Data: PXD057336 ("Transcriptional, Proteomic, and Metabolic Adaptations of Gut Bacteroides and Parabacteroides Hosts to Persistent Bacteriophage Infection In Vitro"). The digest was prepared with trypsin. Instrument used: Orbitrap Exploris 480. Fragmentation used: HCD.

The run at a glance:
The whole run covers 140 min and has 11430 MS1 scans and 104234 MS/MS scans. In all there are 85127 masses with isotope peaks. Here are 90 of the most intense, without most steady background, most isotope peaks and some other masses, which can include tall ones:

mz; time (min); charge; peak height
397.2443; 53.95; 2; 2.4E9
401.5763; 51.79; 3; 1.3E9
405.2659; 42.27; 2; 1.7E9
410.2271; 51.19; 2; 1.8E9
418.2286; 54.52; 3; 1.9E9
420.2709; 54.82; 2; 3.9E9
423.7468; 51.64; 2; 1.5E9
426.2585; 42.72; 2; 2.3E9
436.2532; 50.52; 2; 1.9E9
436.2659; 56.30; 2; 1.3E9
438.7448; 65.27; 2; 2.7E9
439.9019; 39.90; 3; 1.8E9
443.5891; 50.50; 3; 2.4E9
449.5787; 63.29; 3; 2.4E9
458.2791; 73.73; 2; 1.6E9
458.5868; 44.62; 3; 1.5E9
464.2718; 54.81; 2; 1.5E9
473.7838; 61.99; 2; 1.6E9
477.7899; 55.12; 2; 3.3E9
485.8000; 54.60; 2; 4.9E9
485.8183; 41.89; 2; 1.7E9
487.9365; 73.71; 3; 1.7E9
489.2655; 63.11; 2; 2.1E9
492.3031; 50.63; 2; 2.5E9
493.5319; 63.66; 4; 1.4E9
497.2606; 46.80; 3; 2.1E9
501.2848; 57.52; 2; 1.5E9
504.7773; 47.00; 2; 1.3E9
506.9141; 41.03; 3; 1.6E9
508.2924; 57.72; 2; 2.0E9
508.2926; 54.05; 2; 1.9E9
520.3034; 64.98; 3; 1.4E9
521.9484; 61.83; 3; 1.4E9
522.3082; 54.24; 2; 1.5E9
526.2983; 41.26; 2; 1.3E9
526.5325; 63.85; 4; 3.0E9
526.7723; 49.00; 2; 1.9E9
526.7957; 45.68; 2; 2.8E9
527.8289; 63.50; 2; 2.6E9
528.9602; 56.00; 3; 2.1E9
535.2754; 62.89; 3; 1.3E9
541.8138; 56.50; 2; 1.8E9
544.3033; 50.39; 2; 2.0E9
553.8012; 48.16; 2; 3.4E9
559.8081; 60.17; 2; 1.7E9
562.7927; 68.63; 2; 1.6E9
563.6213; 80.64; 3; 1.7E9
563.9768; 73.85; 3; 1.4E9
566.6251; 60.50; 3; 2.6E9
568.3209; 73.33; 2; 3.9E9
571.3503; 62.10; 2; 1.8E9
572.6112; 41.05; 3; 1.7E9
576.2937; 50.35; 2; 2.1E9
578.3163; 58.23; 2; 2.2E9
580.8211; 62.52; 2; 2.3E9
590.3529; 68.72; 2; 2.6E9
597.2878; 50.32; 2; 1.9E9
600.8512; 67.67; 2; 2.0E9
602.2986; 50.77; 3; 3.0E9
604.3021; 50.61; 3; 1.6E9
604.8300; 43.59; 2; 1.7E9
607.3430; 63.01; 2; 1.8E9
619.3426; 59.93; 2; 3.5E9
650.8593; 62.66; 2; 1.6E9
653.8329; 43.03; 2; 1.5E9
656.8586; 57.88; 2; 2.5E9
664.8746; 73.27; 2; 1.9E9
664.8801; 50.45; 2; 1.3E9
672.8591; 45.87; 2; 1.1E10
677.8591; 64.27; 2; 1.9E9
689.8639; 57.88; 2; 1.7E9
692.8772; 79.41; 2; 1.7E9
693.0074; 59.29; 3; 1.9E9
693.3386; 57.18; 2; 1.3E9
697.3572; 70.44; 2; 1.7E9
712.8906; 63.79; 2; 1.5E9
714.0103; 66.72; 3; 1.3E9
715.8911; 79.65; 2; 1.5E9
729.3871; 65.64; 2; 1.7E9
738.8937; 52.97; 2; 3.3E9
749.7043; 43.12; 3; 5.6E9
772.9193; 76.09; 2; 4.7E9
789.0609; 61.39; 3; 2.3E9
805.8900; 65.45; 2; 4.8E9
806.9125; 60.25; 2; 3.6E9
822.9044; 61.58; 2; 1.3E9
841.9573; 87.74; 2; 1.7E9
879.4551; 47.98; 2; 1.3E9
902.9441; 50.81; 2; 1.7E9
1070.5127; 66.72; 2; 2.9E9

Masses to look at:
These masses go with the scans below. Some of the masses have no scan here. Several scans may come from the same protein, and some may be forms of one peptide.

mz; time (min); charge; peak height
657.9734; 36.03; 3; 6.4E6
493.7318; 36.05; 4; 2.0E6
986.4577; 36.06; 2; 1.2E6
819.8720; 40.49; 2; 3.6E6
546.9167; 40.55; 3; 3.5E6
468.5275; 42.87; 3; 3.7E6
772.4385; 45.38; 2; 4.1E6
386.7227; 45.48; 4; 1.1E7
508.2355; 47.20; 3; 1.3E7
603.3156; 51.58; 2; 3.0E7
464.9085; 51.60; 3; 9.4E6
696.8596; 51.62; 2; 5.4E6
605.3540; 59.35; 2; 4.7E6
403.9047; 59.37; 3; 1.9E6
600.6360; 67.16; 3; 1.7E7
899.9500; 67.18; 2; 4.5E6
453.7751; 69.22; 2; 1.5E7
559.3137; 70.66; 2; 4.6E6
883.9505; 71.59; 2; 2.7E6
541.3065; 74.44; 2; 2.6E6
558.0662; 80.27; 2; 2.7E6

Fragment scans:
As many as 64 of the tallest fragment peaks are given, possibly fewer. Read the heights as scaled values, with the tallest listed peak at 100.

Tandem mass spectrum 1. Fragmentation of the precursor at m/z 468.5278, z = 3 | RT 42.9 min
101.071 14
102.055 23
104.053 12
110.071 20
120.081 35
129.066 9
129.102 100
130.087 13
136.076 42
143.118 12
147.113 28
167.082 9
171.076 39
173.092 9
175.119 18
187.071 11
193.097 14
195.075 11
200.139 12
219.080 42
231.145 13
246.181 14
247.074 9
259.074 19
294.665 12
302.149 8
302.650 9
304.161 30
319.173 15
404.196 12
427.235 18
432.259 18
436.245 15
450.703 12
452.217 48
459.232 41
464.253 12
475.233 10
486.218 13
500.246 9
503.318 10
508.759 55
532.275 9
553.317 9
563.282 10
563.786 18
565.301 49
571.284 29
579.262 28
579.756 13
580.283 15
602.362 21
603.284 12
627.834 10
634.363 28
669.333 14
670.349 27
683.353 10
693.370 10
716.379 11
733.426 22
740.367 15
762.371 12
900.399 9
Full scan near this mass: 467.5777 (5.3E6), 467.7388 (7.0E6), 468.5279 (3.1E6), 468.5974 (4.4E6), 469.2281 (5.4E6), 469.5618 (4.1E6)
Assigned peaks: 175.12 is y1+ +R, 304.16 is y2+ +E, 532.28 is y4+ +ID, 669.33 is y5+ +H, 740.37 is y6+ +A, 900.40 is y7+ +C(+57.02), 450.70 is y7++, 486.22 is y8++ +A, 247.07 is b2+ +DM, 219.08 is a2+, 102.06 is imm(E), 104.05 is imm(M), 110.07 is imm(H)
Rank 1: DMDAAC(+57.02)AHIDER
Posterior probability: 99%
From: DNA gyrase/topoisomerase IV subunit A (DWX27_19895, A0A3E4KNV2, Bacteroides intestinalis)
Probably mixed in: KENGAAVVMDLKK [z=3] - 147.11 is y1+, 500.25 is b5+, 503.32 is y4+, 571.28 is b6+, 634.36 is y5+, 670.35 is b7+, 733.43 is y6+

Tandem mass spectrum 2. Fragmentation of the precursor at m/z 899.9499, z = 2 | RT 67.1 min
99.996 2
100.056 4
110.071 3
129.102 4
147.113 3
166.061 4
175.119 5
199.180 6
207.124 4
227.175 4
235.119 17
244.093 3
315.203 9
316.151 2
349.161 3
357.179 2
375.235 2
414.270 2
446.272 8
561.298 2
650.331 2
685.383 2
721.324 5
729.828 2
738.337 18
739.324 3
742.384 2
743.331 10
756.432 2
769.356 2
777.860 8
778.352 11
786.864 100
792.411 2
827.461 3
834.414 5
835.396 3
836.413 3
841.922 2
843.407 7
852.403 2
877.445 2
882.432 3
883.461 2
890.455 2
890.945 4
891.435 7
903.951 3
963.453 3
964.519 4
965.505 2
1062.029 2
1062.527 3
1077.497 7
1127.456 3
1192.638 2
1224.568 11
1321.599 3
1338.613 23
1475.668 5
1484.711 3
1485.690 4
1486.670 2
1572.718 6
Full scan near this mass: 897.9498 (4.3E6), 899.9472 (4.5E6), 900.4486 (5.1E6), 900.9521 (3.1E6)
Assigned peaks: 175.12 is y1+ +R, 375.24 is y3+ +SI, 446.27 is y4+ +A, 561.30 is y5+ +D, 721.32 is y6+ +C(+57.02), 834.41 is y7+ +L, 963.45 is y8+ +E, 1077.50 is y9+ +N, 1224.57 is y10+ +F, 1338.61 is y11+ +N, 1475.67 is y12+ +H, 738.34 is y12++, 1572.72 is y13+ +P, 786.86 is y13++, 843.41 is y14++ +L, 227.18 is b2+ +IL, 729.83 is y12-NH3++, 777.86 is y13-H2O++, 778.35 is y13-NH3++, 199.18 is a2+, 890.95 is precursor-H2O++, 891.44 is precursor-NH3++, 207.12 is int. PH-CO, 235.12 is int. PH, 244.09 is int. NE, 349.16 is int. PHN, 357.18 is int. NEL, 110.07 is imm(H)
Rank 1: ILPHNFNELC(+57.02)DASIR
Posterior probability: 99%
From: DNA gyrase/topoisomerase IV subunit A (DWX27_19895, A0A3E4KNV2, Bacteroides intestinalis)

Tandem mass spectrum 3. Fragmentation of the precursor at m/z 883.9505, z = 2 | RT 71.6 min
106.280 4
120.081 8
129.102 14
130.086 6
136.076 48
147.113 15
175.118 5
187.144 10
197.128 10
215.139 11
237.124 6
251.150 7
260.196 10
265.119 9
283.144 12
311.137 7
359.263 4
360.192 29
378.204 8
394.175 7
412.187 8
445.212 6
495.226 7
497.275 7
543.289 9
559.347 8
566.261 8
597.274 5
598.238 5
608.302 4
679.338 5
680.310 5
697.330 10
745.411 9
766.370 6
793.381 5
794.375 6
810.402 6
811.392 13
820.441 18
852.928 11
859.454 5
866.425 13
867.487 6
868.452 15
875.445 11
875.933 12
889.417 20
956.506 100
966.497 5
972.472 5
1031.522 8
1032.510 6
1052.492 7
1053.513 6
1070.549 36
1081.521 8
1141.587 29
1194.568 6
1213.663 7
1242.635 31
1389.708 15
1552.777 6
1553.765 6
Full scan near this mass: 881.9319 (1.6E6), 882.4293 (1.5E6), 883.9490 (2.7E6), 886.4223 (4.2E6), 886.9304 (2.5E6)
Assigned peaks: 147.11 is y1+ +K, 260.20 is y2+ +I, 359.26 is y3+ +V, 559.35 is y5+ +AE, 745.41 is y7+ +GE, 859.45 is y8+ +N, 956.51 is y9+ +P, 1070.55 is y10+ +N, 1141.59 is y11+ +A, 1242.64 is y12+ +T, 1389.71 is y13+ +F, 1552.78 is y14+ +Y, 215.14 is b2+ +IT, 378.20 is b3+ +Y, 811.39 is b7+, 129.10 is y1-H2O+, 130.09 is y1-NH3+, 1053.51 is y10-NH3+, 197.13 is b2-H2O+, 360.19 is b3-H2O+, 793.38 is b7-H2O+, 794.38 is b7-NH3+, 187.14 is a2+, 875.45 is precursor-NH3++, 237.12 is int. TY-CO, 265.12 is int. TY, 394.18 is int. TYF-H2O, 412.19 is int. TYF, 120.08 is imm(F), 136.08 is imm(Y)
Rank 1: ITYFTANPNGEAEVIK
Posterior probability: 99%
From: DNA gyrase/topoisomerase IV subunit A (DWX27_19895, A0A3E4KNV2, Bacteroides intestinalis)

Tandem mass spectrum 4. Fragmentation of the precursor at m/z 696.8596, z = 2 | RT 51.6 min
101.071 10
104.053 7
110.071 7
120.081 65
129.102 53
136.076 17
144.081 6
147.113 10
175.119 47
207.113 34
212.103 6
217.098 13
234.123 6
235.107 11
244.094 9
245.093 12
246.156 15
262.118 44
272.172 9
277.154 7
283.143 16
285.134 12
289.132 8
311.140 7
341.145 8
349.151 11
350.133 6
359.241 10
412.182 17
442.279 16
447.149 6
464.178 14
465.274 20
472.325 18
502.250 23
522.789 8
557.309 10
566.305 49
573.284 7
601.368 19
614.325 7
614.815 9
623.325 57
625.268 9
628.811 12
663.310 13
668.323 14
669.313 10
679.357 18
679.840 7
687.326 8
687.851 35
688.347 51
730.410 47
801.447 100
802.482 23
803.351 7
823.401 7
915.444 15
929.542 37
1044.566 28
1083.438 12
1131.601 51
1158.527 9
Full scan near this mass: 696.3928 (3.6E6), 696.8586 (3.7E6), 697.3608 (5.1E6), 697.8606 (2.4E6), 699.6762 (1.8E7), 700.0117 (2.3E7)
Assigned peaks: 175.12 is y1+ +R, 246.16 is y2+ +A, 359.24 is y3+ +I, 472.33 is y4+ +L, 601.37 is y5+ +E, 730.41 is y6+ +E, 801.45 is y7+ +A, 929.54 is y8+ +K, 465.27 is y8++, 1044.57 is y9+ +D, 522.79 is y9++, 1131.60 is y10+ +S, 566.31 is y10++, 623.33 is y11++ +N, 262.12 is b2+ +FN, 349.15 is b3+ +S, 464.18 is b4+ +D, 663.31 is b6+ +KA, 614.33 is y11-H2O++, 614.82 is y11-NH3++, 245.09 is b2-NH3+, 447.15 is b4-NH3+, 234.12 is a2+, 687.85 is precursor-H2O++, 688.35 is precursor-NH3++, 120.08 is imm(F)
Rank 1: FNSDKAEELIAR
Posterior probability: 99%
From: DNA gyrase/topoisomerase IV subunit A (DWX27_19895, A0A3E4KNV2, Bacteroides intestinalis)

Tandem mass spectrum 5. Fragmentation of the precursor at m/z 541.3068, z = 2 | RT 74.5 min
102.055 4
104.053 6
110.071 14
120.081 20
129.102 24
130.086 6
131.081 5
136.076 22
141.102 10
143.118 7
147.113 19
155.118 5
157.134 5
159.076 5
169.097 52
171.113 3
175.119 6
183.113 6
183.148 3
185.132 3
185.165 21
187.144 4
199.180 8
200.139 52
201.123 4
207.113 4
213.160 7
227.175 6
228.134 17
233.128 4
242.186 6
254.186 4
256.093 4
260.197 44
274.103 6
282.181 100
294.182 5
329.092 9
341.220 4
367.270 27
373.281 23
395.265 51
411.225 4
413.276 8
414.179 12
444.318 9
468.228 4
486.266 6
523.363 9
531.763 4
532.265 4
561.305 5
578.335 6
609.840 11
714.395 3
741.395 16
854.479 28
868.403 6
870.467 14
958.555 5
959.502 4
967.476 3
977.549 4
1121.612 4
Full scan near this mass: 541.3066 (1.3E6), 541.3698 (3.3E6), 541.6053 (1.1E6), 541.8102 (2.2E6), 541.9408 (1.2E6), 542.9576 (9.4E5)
Assigned peaks: 147.11 is y1+ +K, 294.18 is y2+ +F, 578.34 is y5+ +ANV, 741.40 is y6+ +Y, 854.48 is y7+ +L, 228.13 is b2+ +NI, 341.22 is b3+ +L, 129.10 is y1-H2O+, 130.09 is y1-NH3+, 561.31 is y5-NH3+, 486.27 is b4-H2O+, 200.14 is a2+, 120.08 is imm(F), 136.08 is imm(Y)
Rank 1: NILYANVFK
Posterior probability: 99%
From: DNA gyrase/topoisomerase IV subunit A (DWX27_19895, A0A3E4KNV2, Bacteroides intestinalis)

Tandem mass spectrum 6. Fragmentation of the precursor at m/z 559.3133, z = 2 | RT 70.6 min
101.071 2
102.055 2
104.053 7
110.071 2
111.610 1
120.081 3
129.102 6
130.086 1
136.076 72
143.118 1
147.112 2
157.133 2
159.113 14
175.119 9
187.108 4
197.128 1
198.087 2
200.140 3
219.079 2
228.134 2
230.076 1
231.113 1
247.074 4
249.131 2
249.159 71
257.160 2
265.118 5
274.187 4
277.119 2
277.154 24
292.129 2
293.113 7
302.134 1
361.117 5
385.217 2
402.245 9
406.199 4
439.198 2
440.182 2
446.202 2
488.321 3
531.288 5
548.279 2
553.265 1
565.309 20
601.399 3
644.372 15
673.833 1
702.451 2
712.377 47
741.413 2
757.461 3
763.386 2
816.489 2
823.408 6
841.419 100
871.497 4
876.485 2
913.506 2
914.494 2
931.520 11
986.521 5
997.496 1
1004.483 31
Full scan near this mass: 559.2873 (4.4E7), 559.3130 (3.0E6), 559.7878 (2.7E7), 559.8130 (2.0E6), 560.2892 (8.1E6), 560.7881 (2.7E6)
Assigned peaks: 175.12 is y1+ +R, 488.32 is y4+ +SLL, 601.40 is y5+ +L, 702.45 is y6+ +T, 816.49 is y7+ +N, 931.52 is y8+ +D, 187.11 is b2+ +SV, 302.13 is b3+ +D, 913.51 is y8-H2O+, 914.49 is y8-NH3+, 159.11 is a2+
Rank 1: SVDNTLSLLR
Posterior probability: 90%
From: DNA gyrase/topoisomerase IV subunit A (DWX27_19895, A0A3E4KNV2, Bacteroides intestinalis)

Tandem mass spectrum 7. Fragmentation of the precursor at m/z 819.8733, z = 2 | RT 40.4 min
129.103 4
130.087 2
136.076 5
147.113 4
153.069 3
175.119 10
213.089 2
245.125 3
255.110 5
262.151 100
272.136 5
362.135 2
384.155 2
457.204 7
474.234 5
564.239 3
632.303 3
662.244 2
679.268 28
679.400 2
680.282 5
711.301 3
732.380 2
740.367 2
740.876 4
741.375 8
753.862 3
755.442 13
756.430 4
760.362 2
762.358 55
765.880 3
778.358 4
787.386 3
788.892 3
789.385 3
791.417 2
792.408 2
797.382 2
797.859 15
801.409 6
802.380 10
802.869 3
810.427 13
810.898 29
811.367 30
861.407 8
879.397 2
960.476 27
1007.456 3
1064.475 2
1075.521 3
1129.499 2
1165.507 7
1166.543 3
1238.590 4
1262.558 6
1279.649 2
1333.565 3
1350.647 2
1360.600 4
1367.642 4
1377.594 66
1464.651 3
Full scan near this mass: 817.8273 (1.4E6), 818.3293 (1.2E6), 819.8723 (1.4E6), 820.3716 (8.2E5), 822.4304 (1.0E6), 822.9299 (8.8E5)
Assigned peaks: 175.12 is y1+ +R, 262.15 is y2+ +S, 474.23 is y4+ +PD, 632.30 is y6+ +GT, 760.36 is y7+ +Q, 861.41 is y8+ +T, 960.48 is y9+ +V, 1075.52 is y10+ +D, 762.36 is y13++ +REY, 272.14 is b2+ +DR, 564.24 is b4+ +EY, 679.27 is b5+ +D, 879.40 is b7+ +VT, 1007.46 is b8+ +Q, 1064.48 is b9+ +G, 1165.51 is b10+ +T, 1262.56 is b11+ +P, 1377.59 is b12+ +D, 1464.65 is b13+ +S, 245.13 is y2-NH3+, 457.20 is y4-NH3+, 255.11 is b2-NH3+, 384.16 is b3-NH3+, 662.24 is b5-NH3+, 680.28 is b12-H2O++, 811.37 is precursor-NH3++, 213.09 is int. PD, 136.08 is imm(Y)
Rank 1: DREYDVTQGTPDSR
Posterior probability: 99%
From: DNA gyrase/topoisomerase IV subunit A (DWX27_19895, A0A3E4KNV2, Bacteroides intestinalis)

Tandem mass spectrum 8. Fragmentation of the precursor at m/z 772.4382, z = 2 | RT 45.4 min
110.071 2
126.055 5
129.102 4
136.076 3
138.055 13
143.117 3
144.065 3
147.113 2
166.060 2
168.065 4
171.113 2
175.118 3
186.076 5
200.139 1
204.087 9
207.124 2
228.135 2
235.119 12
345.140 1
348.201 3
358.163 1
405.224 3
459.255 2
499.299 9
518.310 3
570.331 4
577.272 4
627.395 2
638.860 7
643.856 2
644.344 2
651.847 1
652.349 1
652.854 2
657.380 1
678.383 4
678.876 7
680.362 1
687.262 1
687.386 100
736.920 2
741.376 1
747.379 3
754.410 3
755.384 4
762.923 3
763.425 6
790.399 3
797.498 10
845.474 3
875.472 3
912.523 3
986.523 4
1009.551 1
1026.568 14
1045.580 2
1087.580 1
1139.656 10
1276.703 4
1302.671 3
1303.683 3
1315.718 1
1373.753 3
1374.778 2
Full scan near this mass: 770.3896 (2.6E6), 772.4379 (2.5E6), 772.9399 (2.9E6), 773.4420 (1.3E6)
Assigned peaks: 175.12 is y1+ +R, 499.30 is y4+ +PVQ, 627.40 is y5+ +K, 797.50 is y7+ +GL, 912.52 is y8+ +D, 1026.57 is y9+ +N, 1139.66 is y10+ +I, 570.33 is y10++, 1276.70 is y11+ +H, 638.86 is y11++, 1373.75 is y12+ +P, 687.39 is y12++, 736.92 is y13++ +V, 171.11 is b2+ +AV, 405.22 is b4+ +PH, 518.31 is b5+ +I, 747.38 is b7+ +ND, 1045.58 is b10+ +GLK, 1009.55 is y9-NH3+, 678.38 is y12-H2O++, 678.88 is y12-NH3++, 143.12 is a2+, 763.43 is precursor-H2O++, 200.14 is int. IN-CO, 207.12 is int. PH-CO, 228.14 is int. IN, 235.12 is int. PH, 348.20 is int. PHI, 577.27 is int. PHIND, 110.07 is imm(H)
Rank 1: AVPHINDGLKPVQR
Posterior probability: 99%
From: DNA gyrase/topoisomerase IV subunit A (DWX27_19895, A0A3E4KNV2, Bacteroides intestinalis)

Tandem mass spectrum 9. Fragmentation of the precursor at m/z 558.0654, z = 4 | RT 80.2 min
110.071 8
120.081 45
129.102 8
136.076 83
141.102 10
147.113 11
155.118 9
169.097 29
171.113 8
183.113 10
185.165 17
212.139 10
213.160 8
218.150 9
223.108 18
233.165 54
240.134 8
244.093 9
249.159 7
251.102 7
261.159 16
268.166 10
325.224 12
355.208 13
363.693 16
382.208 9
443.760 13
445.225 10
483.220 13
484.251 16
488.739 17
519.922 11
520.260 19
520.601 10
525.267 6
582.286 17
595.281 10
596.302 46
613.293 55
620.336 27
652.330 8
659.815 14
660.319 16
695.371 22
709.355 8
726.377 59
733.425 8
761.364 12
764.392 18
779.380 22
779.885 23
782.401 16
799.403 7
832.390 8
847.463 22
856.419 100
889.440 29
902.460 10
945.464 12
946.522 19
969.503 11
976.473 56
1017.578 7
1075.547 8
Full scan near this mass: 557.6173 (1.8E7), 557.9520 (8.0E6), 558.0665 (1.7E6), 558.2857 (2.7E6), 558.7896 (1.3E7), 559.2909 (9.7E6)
Assigned peaks: no assignments
Rank 1: no reliable match

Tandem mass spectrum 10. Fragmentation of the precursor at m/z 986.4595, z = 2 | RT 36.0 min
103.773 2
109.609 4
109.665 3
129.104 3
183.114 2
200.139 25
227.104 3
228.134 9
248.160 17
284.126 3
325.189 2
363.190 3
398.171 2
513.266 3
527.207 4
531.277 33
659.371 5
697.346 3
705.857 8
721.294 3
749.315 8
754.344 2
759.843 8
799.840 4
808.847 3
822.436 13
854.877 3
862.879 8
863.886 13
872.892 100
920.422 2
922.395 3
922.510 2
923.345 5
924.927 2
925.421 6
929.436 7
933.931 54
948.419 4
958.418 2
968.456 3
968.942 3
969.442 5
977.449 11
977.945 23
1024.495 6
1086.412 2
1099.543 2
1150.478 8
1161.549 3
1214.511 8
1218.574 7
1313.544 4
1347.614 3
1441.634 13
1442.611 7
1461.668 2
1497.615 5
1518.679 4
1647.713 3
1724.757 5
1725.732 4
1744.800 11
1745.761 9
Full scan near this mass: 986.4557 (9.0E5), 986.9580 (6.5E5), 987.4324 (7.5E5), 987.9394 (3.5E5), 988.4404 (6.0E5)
Assigned peaks: 248.16 is y2+ +TK, 363.19 is y3+ +D, 531.28 is y5+ +PA, 659.37 is y6+ +K, 822.44 is y7+ +Y, 1024.50 is y9+ +SD, 1161.55 is y10+ +H, 1218.57 is y11+ +G, 1347.61 is y12+ +E, 1461.67 is y13+ +N, 1518.68 is y14+ +G, 759.84 is y14++, 1647.71 is y15+ +E, 1744.80 is y16+ +P, 872.89 is y16++, 929.44 is y17++ +L, 228.13 is b2+ +NL, 325.19 is b3+ +P, 754.34 is b7+, 948.42 is b9+ +GH, 1150.48 is b11+ +SD, 1313.54 is b12+ +Y, 1441.63 is b13+ +K, 1724.76 is b16+ +PAD, 862.88 is b16++, 129.10 is y1-H2O+, 513.27 is y5-H2O+, 920.42 is y8-NH3+, 863.89 is y16-H2O++, 200.14 is a2+, 977.45 is precursor-H2O++, 977.95 is precursor-NH3++, 227.10 is int. PE, 284.13 is int. PEG, 527.21 is int. PEGNE
Rank 1: NLPEGNEGHSDYKPADTK
Posterior probability: 99%
From: DNA gyrase/topoisomerase IV subunit A (DWX27_19895, A0A3E4KNV2, Bacteroides intestinalis)

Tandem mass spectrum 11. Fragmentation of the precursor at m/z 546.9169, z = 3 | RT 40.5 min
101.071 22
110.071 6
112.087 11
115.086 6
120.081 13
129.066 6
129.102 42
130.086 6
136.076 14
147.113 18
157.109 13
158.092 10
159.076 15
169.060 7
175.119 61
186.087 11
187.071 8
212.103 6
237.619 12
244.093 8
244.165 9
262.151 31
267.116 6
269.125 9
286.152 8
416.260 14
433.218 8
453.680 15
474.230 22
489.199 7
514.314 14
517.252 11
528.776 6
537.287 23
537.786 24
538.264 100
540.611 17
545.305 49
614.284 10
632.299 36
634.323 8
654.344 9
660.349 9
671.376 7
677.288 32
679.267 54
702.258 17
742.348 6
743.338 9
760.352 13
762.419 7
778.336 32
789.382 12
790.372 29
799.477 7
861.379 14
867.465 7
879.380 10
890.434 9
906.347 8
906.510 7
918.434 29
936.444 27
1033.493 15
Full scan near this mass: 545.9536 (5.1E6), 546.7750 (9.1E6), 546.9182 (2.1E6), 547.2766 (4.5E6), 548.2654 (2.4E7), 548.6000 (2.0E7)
The same neutral mass as scan 7, in a different charge state and at about the same time. Recurring here: scan 7's b5+, b7+, y1+, y2+, y4+, y6+ and y7+.
Assigned peaks: 175.12 is y1+ +R, 262.15 is y2+ +S, 474.23 is y4+ +PD, 237.62 is y4++, 632.30 is y6+ +GT, 760.35 is y7+ +Q, 679.27 is b5+, 778.34 is b6+ +V, 879.38 is b7+ +T, 157.11 is y1-H2O+, 158.09 is y1-NH3+, 614.28 is y6-H2O+, 742.35 is y7-H2O+, 743.34 is y7-NH3+, 861.38 is b7-H2O+, 101.07 is imm(Q), 112.09 is imm(R-NH3), 136.08 is imm(Y)
Rank 1: DREYDVTQGTPDSR
Posterior probability: 99%
From: DNA gyrase/topoisomerase IV subunit A (DWX27_19895, A0A3E4KNV2, Bacteroides intestinalis)
Probably mixed in: RFEDELQR [z=2] - 416.26 is y3+, 433.22 is b3+, 545.31 is y4+, 677.29 is b5+, 790.37 is b6+, 918.43 is b7+, 936.44 is y7+

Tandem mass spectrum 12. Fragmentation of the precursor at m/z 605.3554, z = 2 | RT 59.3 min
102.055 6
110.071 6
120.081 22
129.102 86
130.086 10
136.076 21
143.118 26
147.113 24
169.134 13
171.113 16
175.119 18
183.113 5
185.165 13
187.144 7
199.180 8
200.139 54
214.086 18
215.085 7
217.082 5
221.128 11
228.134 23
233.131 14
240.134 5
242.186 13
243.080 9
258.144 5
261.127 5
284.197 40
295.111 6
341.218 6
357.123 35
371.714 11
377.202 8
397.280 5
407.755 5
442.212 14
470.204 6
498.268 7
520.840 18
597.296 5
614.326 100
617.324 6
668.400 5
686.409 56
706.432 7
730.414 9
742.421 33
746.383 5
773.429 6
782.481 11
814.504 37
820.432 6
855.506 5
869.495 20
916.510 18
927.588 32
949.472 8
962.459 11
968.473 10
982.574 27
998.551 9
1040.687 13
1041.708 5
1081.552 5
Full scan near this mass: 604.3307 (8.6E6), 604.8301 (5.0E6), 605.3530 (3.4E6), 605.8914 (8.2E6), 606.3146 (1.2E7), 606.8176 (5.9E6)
Relative to scan 5, this peptide measures about 128.10 Da heavier. Shared peaks include scan 5's b2+, b3+ and y1+. Moved by the same mass: that scan's y5+ to 706.43 (y6+ here), y6+ to 869.50 (y7+ here), y7+ to 982.57 (y8+ here).
Assigned peaks: 147.11 is y1+ +K, 706.43 is y6+, 869.50 is y7+ +Y, 982.57 is y8+ +L, 228.13 is b2+ +NI, 341.22 is b3+ +L, 129.10 is y1-H2O+, 130.09 is y1-NH3+, 200.14 is a2+, 120.08 is imm(F), 136.08 is imm(Y)
Rank 1: NILYANVFKK
Posterior probability: 90%
From: DNA gyrase/topoisomerase IV subunit A (DWX27_19895, A0A3E4KNV2, Bacteroides intestinalis)
Probably mixed in: GIIIKPLVTEK [z=2] - 171.11 is b2+, 284.20 is b3+, 377.20 is y3+, 397.28 is b4+, 686.41 is y6+, 814.50 is y7+, 927.59 is y8+

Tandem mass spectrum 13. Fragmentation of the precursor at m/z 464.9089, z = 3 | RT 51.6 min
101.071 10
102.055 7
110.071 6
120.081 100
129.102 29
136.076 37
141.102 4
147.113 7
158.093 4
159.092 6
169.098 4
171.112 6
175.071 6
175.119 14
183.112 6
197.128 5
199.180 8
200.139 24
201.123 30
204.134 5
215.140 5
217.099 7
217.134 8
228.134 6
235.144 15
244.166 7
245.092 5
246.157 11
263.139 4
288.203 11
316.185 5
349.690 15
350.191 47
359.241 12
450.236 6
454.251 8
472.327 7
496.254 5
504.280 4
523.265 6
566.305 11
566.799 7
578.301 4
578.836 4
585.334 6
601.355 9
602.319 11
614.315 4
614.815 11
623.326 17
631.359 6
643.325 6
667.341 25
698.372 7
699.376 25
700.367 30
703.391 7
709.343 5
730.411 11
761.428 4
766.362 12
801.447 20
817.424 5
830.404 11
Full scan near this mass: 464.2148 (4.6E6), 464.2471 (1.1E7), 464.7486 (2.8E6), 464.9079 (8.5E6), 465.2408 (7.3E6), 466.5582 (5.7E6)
Same neutral mass as scan 4, in a different charge state and at about the same time. Shared peaks include that scan's y1+, y2+, y3+, y4+, y6+, y7+, y10++ and y11++.
Assigned peaks: 175.12 is y1+ +R, 246.16 is y2+ +A, 359.24 is y3+ +I, 472.33 is y4+ +L, 730.41 is y6+ +EE, 801.45 is y7+ +A, 566.31 is y10++ +SDK, 623.33 is y11++ +N, 158.09 is y1-NH3+, 614.32 is y11-H2O++, 614.82 is y11-NH3++, 245.09 is b2-NH3+, 102.06 is imm(E), 120.08 is imm(F)
Rank 1: FNSDKAEELIAR
Posterior probability: 99%
From: DNA gyrase/topoisomerase IV subunit A (DWX27_19895, A0A3E4KNV2, Bacteroides intestinalis)

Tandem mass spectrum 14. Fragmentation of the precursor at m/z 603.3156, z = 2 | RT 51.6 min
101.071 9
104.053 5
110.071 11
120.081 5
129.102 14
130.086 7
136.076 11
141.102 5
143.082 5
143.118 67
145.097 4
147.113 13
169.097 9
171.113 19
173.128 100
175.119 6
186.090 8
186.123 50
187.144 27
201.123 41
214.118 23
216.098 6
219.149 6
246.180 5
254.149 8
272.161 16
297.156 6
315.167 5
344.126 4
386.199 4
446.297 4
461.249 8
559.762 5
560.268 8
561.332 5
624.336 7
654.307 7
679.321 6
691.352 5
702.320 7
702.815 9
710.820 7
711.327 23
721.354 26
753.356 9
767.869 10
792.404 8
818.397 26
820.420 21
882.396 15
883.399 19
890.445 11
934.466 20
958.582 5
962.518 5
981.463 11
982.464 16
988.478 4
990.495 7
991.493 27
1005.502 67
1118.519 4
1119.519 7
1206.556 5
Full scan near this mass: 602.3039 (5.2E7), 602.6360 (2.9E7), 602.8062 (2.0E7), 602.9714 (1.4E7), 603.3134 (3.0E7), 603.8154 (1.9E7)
Assigned peaks: 147.11 is y1+ +K, 246.18 is y2+ +V, 446.30 is y4+ +SI, 721.35 is y6+ +C(+57.02)D, 820.42 is y7+ +V, 934.47 is y8+ +N, 1005.50 is y9+ +A, 201.12 is b2+ +TV, 272.16 is b3+ +A, 386.20 is b4+ +N, 129.10 is y1-H2O+, 130.09 is y1-NH3+, 988.48 is y9-NH3+, 254.15 is b3-H2O+, 173.13 is a2+
Rank 1: TVANVC(+57.02)DSIVK
Posterior probability: 99%
From: DNA gyrase/topoisomerase IV subunit A (DWX27_19895, A0A3E4KNV2, Bacteroides intestinalis)
Probably mixed in: GITINTSHVEYETANR [z=3] - 171.11 is b2+, 175.12 is y1+, 461.25 is y4+, 753.36 is y6+, 882.40 is y7+, 981.46 is y8+, 1118.52 is y9+

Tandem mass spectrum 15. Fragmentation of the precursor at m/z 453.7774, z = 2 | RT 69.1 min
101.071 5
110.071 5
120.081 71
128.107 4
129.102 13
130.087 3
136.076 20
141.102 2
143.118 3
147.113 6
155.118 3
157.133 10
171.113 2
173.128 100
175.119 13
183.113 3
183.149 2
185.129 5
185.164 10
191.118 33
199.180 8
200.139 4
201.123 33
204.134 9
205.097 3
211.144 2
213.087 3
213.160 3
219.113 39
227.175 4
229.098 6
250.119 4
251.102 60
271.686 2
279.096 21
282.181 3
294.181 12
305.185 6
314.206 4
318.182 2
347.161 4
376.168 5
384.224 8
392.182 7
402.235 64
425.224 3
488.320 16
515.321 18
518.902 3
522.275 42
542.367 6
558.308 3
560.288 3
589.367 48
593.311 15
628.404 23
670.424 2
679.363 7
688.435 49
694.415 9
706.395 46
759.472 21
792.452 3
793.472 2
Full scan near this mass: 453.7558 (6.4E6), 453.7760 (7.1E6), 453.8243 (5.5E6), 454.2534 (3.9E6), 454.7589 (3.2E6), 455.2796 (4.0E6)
Assigned peaks: 175.12 is y1+ +R, 488.32 is y4+ +SII, 589.37 is y5+ +T, 688.44 is y6+ +V, 759.47 is y7+ +A, 219.11 is b2+ +FA, 318.18 is b3+ +V, 670.42 is y6-H2O+, 191.12 is a2+, 120.08 is imm(F)
Rank 1: FAVTSIIR
Posterior probability: 90%
From: DNA gyrase/topoisomerase IV subunit A (DWX27_19895, A0A3E4KNV2, Bacteroides intestinalis)
Probably mixed in: TVLAPMFK [z=2] - 147.11 is y1+, 201.12 is b2+, 294.18 is y2+, 314.21 is b3+, 425.22 is y3+, 522.28 is y4+, 593.31 is y5+, 706.40 is y6+

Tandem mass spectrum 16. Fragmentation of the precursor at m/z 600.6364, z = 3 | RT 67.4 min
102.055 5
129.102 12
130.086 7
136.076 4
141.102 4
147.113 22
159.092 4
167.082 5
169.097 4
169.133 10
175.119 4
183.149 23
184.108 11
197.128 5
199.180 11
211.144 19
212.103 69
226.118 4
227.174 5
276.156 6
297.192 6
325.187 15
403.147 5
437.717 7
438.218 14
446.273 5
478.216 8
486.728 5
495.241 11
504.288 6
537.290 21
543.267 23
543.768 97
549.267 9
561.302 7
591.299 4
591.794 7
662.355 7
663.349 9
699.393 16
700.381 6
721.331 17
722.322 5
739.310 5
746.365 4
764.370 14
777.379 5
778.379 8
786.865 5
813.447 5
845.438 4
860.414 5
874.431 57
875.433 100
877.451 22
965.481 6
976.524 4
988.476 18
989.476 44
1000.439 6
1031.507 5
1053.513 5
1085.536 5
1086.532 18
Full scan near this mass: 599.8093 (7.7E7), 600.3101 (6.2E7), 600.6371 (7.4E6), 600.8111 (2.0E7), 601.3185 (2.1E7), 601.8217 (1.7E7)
Assigned peaks: 175.12 is y1+ +R, 446.27 is y4+ +ASI, 561.30 is y5+ +D, 721.33 is y6+ +C(+57.02), 786.87 is y13++, 227.17 is b2+ +IL, 965.48 is b8+, 199.18 is a2+, 102.06 is imm(E)
Rank 1: ILPHNFNELC(+57.02)DASIR at M+1
Posterior probability: 90%
From: DNA gyrase/topoisomerase IV subunit A (DWX27_19895, A0A3E4KNV2, Bacteroides intestinalis)

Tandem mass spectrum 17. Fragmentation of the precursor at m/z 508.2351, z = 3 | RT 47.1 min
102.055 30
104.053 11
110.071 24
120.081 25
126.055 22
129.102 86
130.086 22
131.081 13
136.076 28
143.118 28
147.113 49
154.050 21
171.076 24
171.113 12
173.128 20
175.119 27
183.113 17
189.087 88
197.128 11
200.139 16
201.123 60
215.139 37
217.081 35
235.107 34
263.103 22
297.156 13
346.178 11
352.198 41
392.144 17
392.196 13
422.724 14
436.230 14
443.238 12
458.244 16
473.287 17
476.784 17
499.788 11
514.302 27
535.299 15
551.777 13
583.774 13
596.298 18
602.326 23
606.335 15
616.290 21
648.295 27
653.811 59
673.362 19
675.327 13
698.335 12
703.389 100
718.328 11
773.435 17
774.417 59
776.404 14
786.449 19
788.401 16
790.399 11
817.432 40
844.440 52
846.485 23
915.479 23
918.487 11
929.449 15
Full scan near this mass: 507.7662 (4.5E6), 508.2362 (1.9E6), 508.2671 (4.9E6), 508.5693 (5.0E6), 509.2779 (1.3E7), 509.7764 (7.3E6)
Assigned peaks: 147.11 is y1+ +K, 844.44 is y7+, 422.72 is y7++, 915.48 is y8+ +A, 458.24 is y8++, 596.30 is y10++ +FE, 653.81 is y11++ +D, 718.33 is y12++ +E, 217.08 is b2+ +SE, 129.10 is y1-H2O+, 130.09 is y1-NH3+, 189.09 is a2+, 392.14 is int. EDF, 698.34 is int. PKDDLE, 102.06 is imm(E), 120.08 is imm(F)
Rank 1: SEDFEAPKDDLEK
Posterior probability: 99%
From: DNA gyrase/topoisomerase IV subunit A (DWX27_19895, A0A3E4KNV2, Bacteroides intestinalis)

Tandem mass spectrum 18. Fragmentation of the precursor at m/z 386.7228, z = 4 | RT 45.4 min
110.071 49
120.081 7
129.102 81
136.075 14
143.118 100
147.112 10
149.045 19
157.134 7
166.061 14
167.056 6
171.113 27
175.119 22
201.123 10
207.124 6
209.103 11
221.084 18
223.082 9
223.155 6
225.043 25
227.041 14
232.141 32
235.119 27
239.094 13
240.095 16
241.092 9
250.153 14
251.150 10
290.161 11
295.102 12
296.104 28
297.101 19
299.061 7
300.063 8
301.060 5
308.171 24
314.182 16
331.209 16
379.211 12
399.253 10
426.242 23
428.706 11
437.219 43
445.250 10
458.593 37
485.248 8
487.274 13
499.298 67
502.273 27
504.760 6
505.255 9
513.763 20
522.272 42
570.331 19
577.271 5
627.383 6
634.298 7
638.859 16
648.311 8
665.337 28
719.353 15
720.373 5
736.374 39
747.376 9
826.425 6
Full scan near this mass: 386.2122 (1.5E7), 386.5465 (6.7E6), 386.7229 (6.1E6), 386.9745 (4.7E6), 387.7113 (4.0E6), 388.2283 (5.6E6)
The same neutral mass as scan 8, in a different charge state and at about the same time. Shared peaks include scan 8's b2+, b7+, y1+, y4+, y10++ and y11++.
Assigned peaks: 175.12 is y1+ +R, 499.30 is y4+ +PVQ, 250.15 is y4++, 399.25 is y7++ +GLK, 570.33 is y10++ +IND, 638.86 is y11++ +H, 426.24 is y11+++, 458.59 is y12+++ +P, 171.11 is b2+ +AV, 747.38 is b7+, 143.12 is a2+, 577.27 is int. PHIND, 634.30 is int. PHINDG, 110.07 is imm(H)
Rank 1: AVPHINDGLKPVQR
Posterior probability: 99%
From: DNA gyrase/topoisomerase IV subunit A (DWX27_19895, A0A3E4KNV2, Bacteroides intestinalis)
Probably mixed in: LGIHAYGNVGR [z=3] - 232.14 is y2+, 331.21 is y3+, 445.25 is y4+, 502.27 is y5+, 665.34 is y6+, 736.37 is y7+, 826.43 is b8+

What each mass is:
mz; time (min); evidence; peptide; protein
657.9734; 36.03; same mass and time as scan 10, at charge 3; NLPEGNEGHSDYKPADTK; DNA gyrase/topoisomerase IV subunit A (A0A3E4KNV2)
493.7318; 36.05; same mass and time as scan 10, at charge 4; NLPEGNEGHSDYKPADTK; DNA gyrase/topoisomerase IV subunit A (A0A3E4KNV2)
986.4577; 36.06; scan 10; NLPEGNEGHSDYKPADTK; DNA gyrase/topoisomerase IV subunit A (A0A3E4KNV2)
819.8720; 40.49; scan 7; DREYDVTQGTPDSR; DNA gyrase/topoisomerase IV subunit A (A0A3E4KNV2)
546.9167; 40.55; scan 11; DREYDVTQGTPDSR; DNA gyrase/topoisomerase IV subunit A (A0A3E4KNV2)
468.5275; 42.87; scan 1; DMDAAC(+57.02)AHIDER; DNA gyrase/topoisomerase IV subunit A (A0A3E4KNV2)
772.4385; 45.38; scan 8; AVPHINDGLKPVQR; DNA gyrase/topoisomerase IV subunit A (A0A3E4KNV2)
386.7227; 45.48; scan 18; AVPHINDGLKPVQR; DNA gyrase/topoisomerase IV subunit A (A0A3E4KNV2)
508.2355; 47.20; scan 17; SEDFEAPKDDLEK; DNA gyrase/topoisomerase IV subunit A (A0A3E4KNV2)
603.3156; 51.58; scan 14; TVANVC(+57.02)DSIVK; DNA gyrase/topoisomerase IV subunit A (A0A3E4KNV2)
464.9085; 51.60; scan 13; FNSDKAEELIAR; DNA gyrase/topoisomerase IV subunit A (A0A3E4KNV2)
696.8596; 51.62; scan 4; FNSDKAEELIAR; DNA gyrase/topoisomerase IV subunit A (A0A3E4KNV2)
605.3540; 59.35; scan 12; NILYANVFKK; DNA gyrase/topoisomerase IV subunit A (A0A3E4KNV2)
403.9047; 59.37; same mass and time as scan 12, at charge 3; NILYANVFKK; DNA gyrase/topoisomerase IV subunit A (A0A3E4KNV2)
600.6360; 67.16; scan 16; ILPHNFNELC(+57.02)DASIR at M+1; DNA gyrase/topoisomerase IV subunit A (A0A3E4KNV2)
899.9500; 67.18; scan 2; ILPHNFNELC(+57.02)DASIR; DNA gyrase/topoisomerase IV subunit A (A0A3E4KNV2)
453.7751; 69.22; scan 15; FAVTSIIR; DNA gyrase/topoisomerase IV subunit A (A0A3E4KNV2)
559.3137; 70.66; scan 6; SVDNTLSLLR; DNA gyrase/topoisomerase IV subunit A (A0A3E4KNV2)
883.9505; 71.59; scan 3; ITYFTANPNGEAEVIK; DNA gyrase/topoisomerase IV subunit A (A0A3E4KNV2)
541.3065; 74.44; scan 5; NILYANVFK; DNA gyrase/topoisomerase IV subunit A (A0A3E4KNV2)
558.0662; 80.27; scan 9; unlabelled; -

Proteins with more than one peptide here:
- Scans 1, 2, 3, 4, 5, 6, 7, 8, 10, 11, 12, 13, 14, 15, 16, 17 and 18: 13 peptides of DNA gyrase/topoisomerase IV subunit A (DWX27_19895, A0A3E4KNV2, Bacteroides intestinalis). These scans cover residues 2-32, 60-73, 200-214, 271-281, 354-363, 402-413, 444-455, 564-573 and 597-634 of its 892 residues.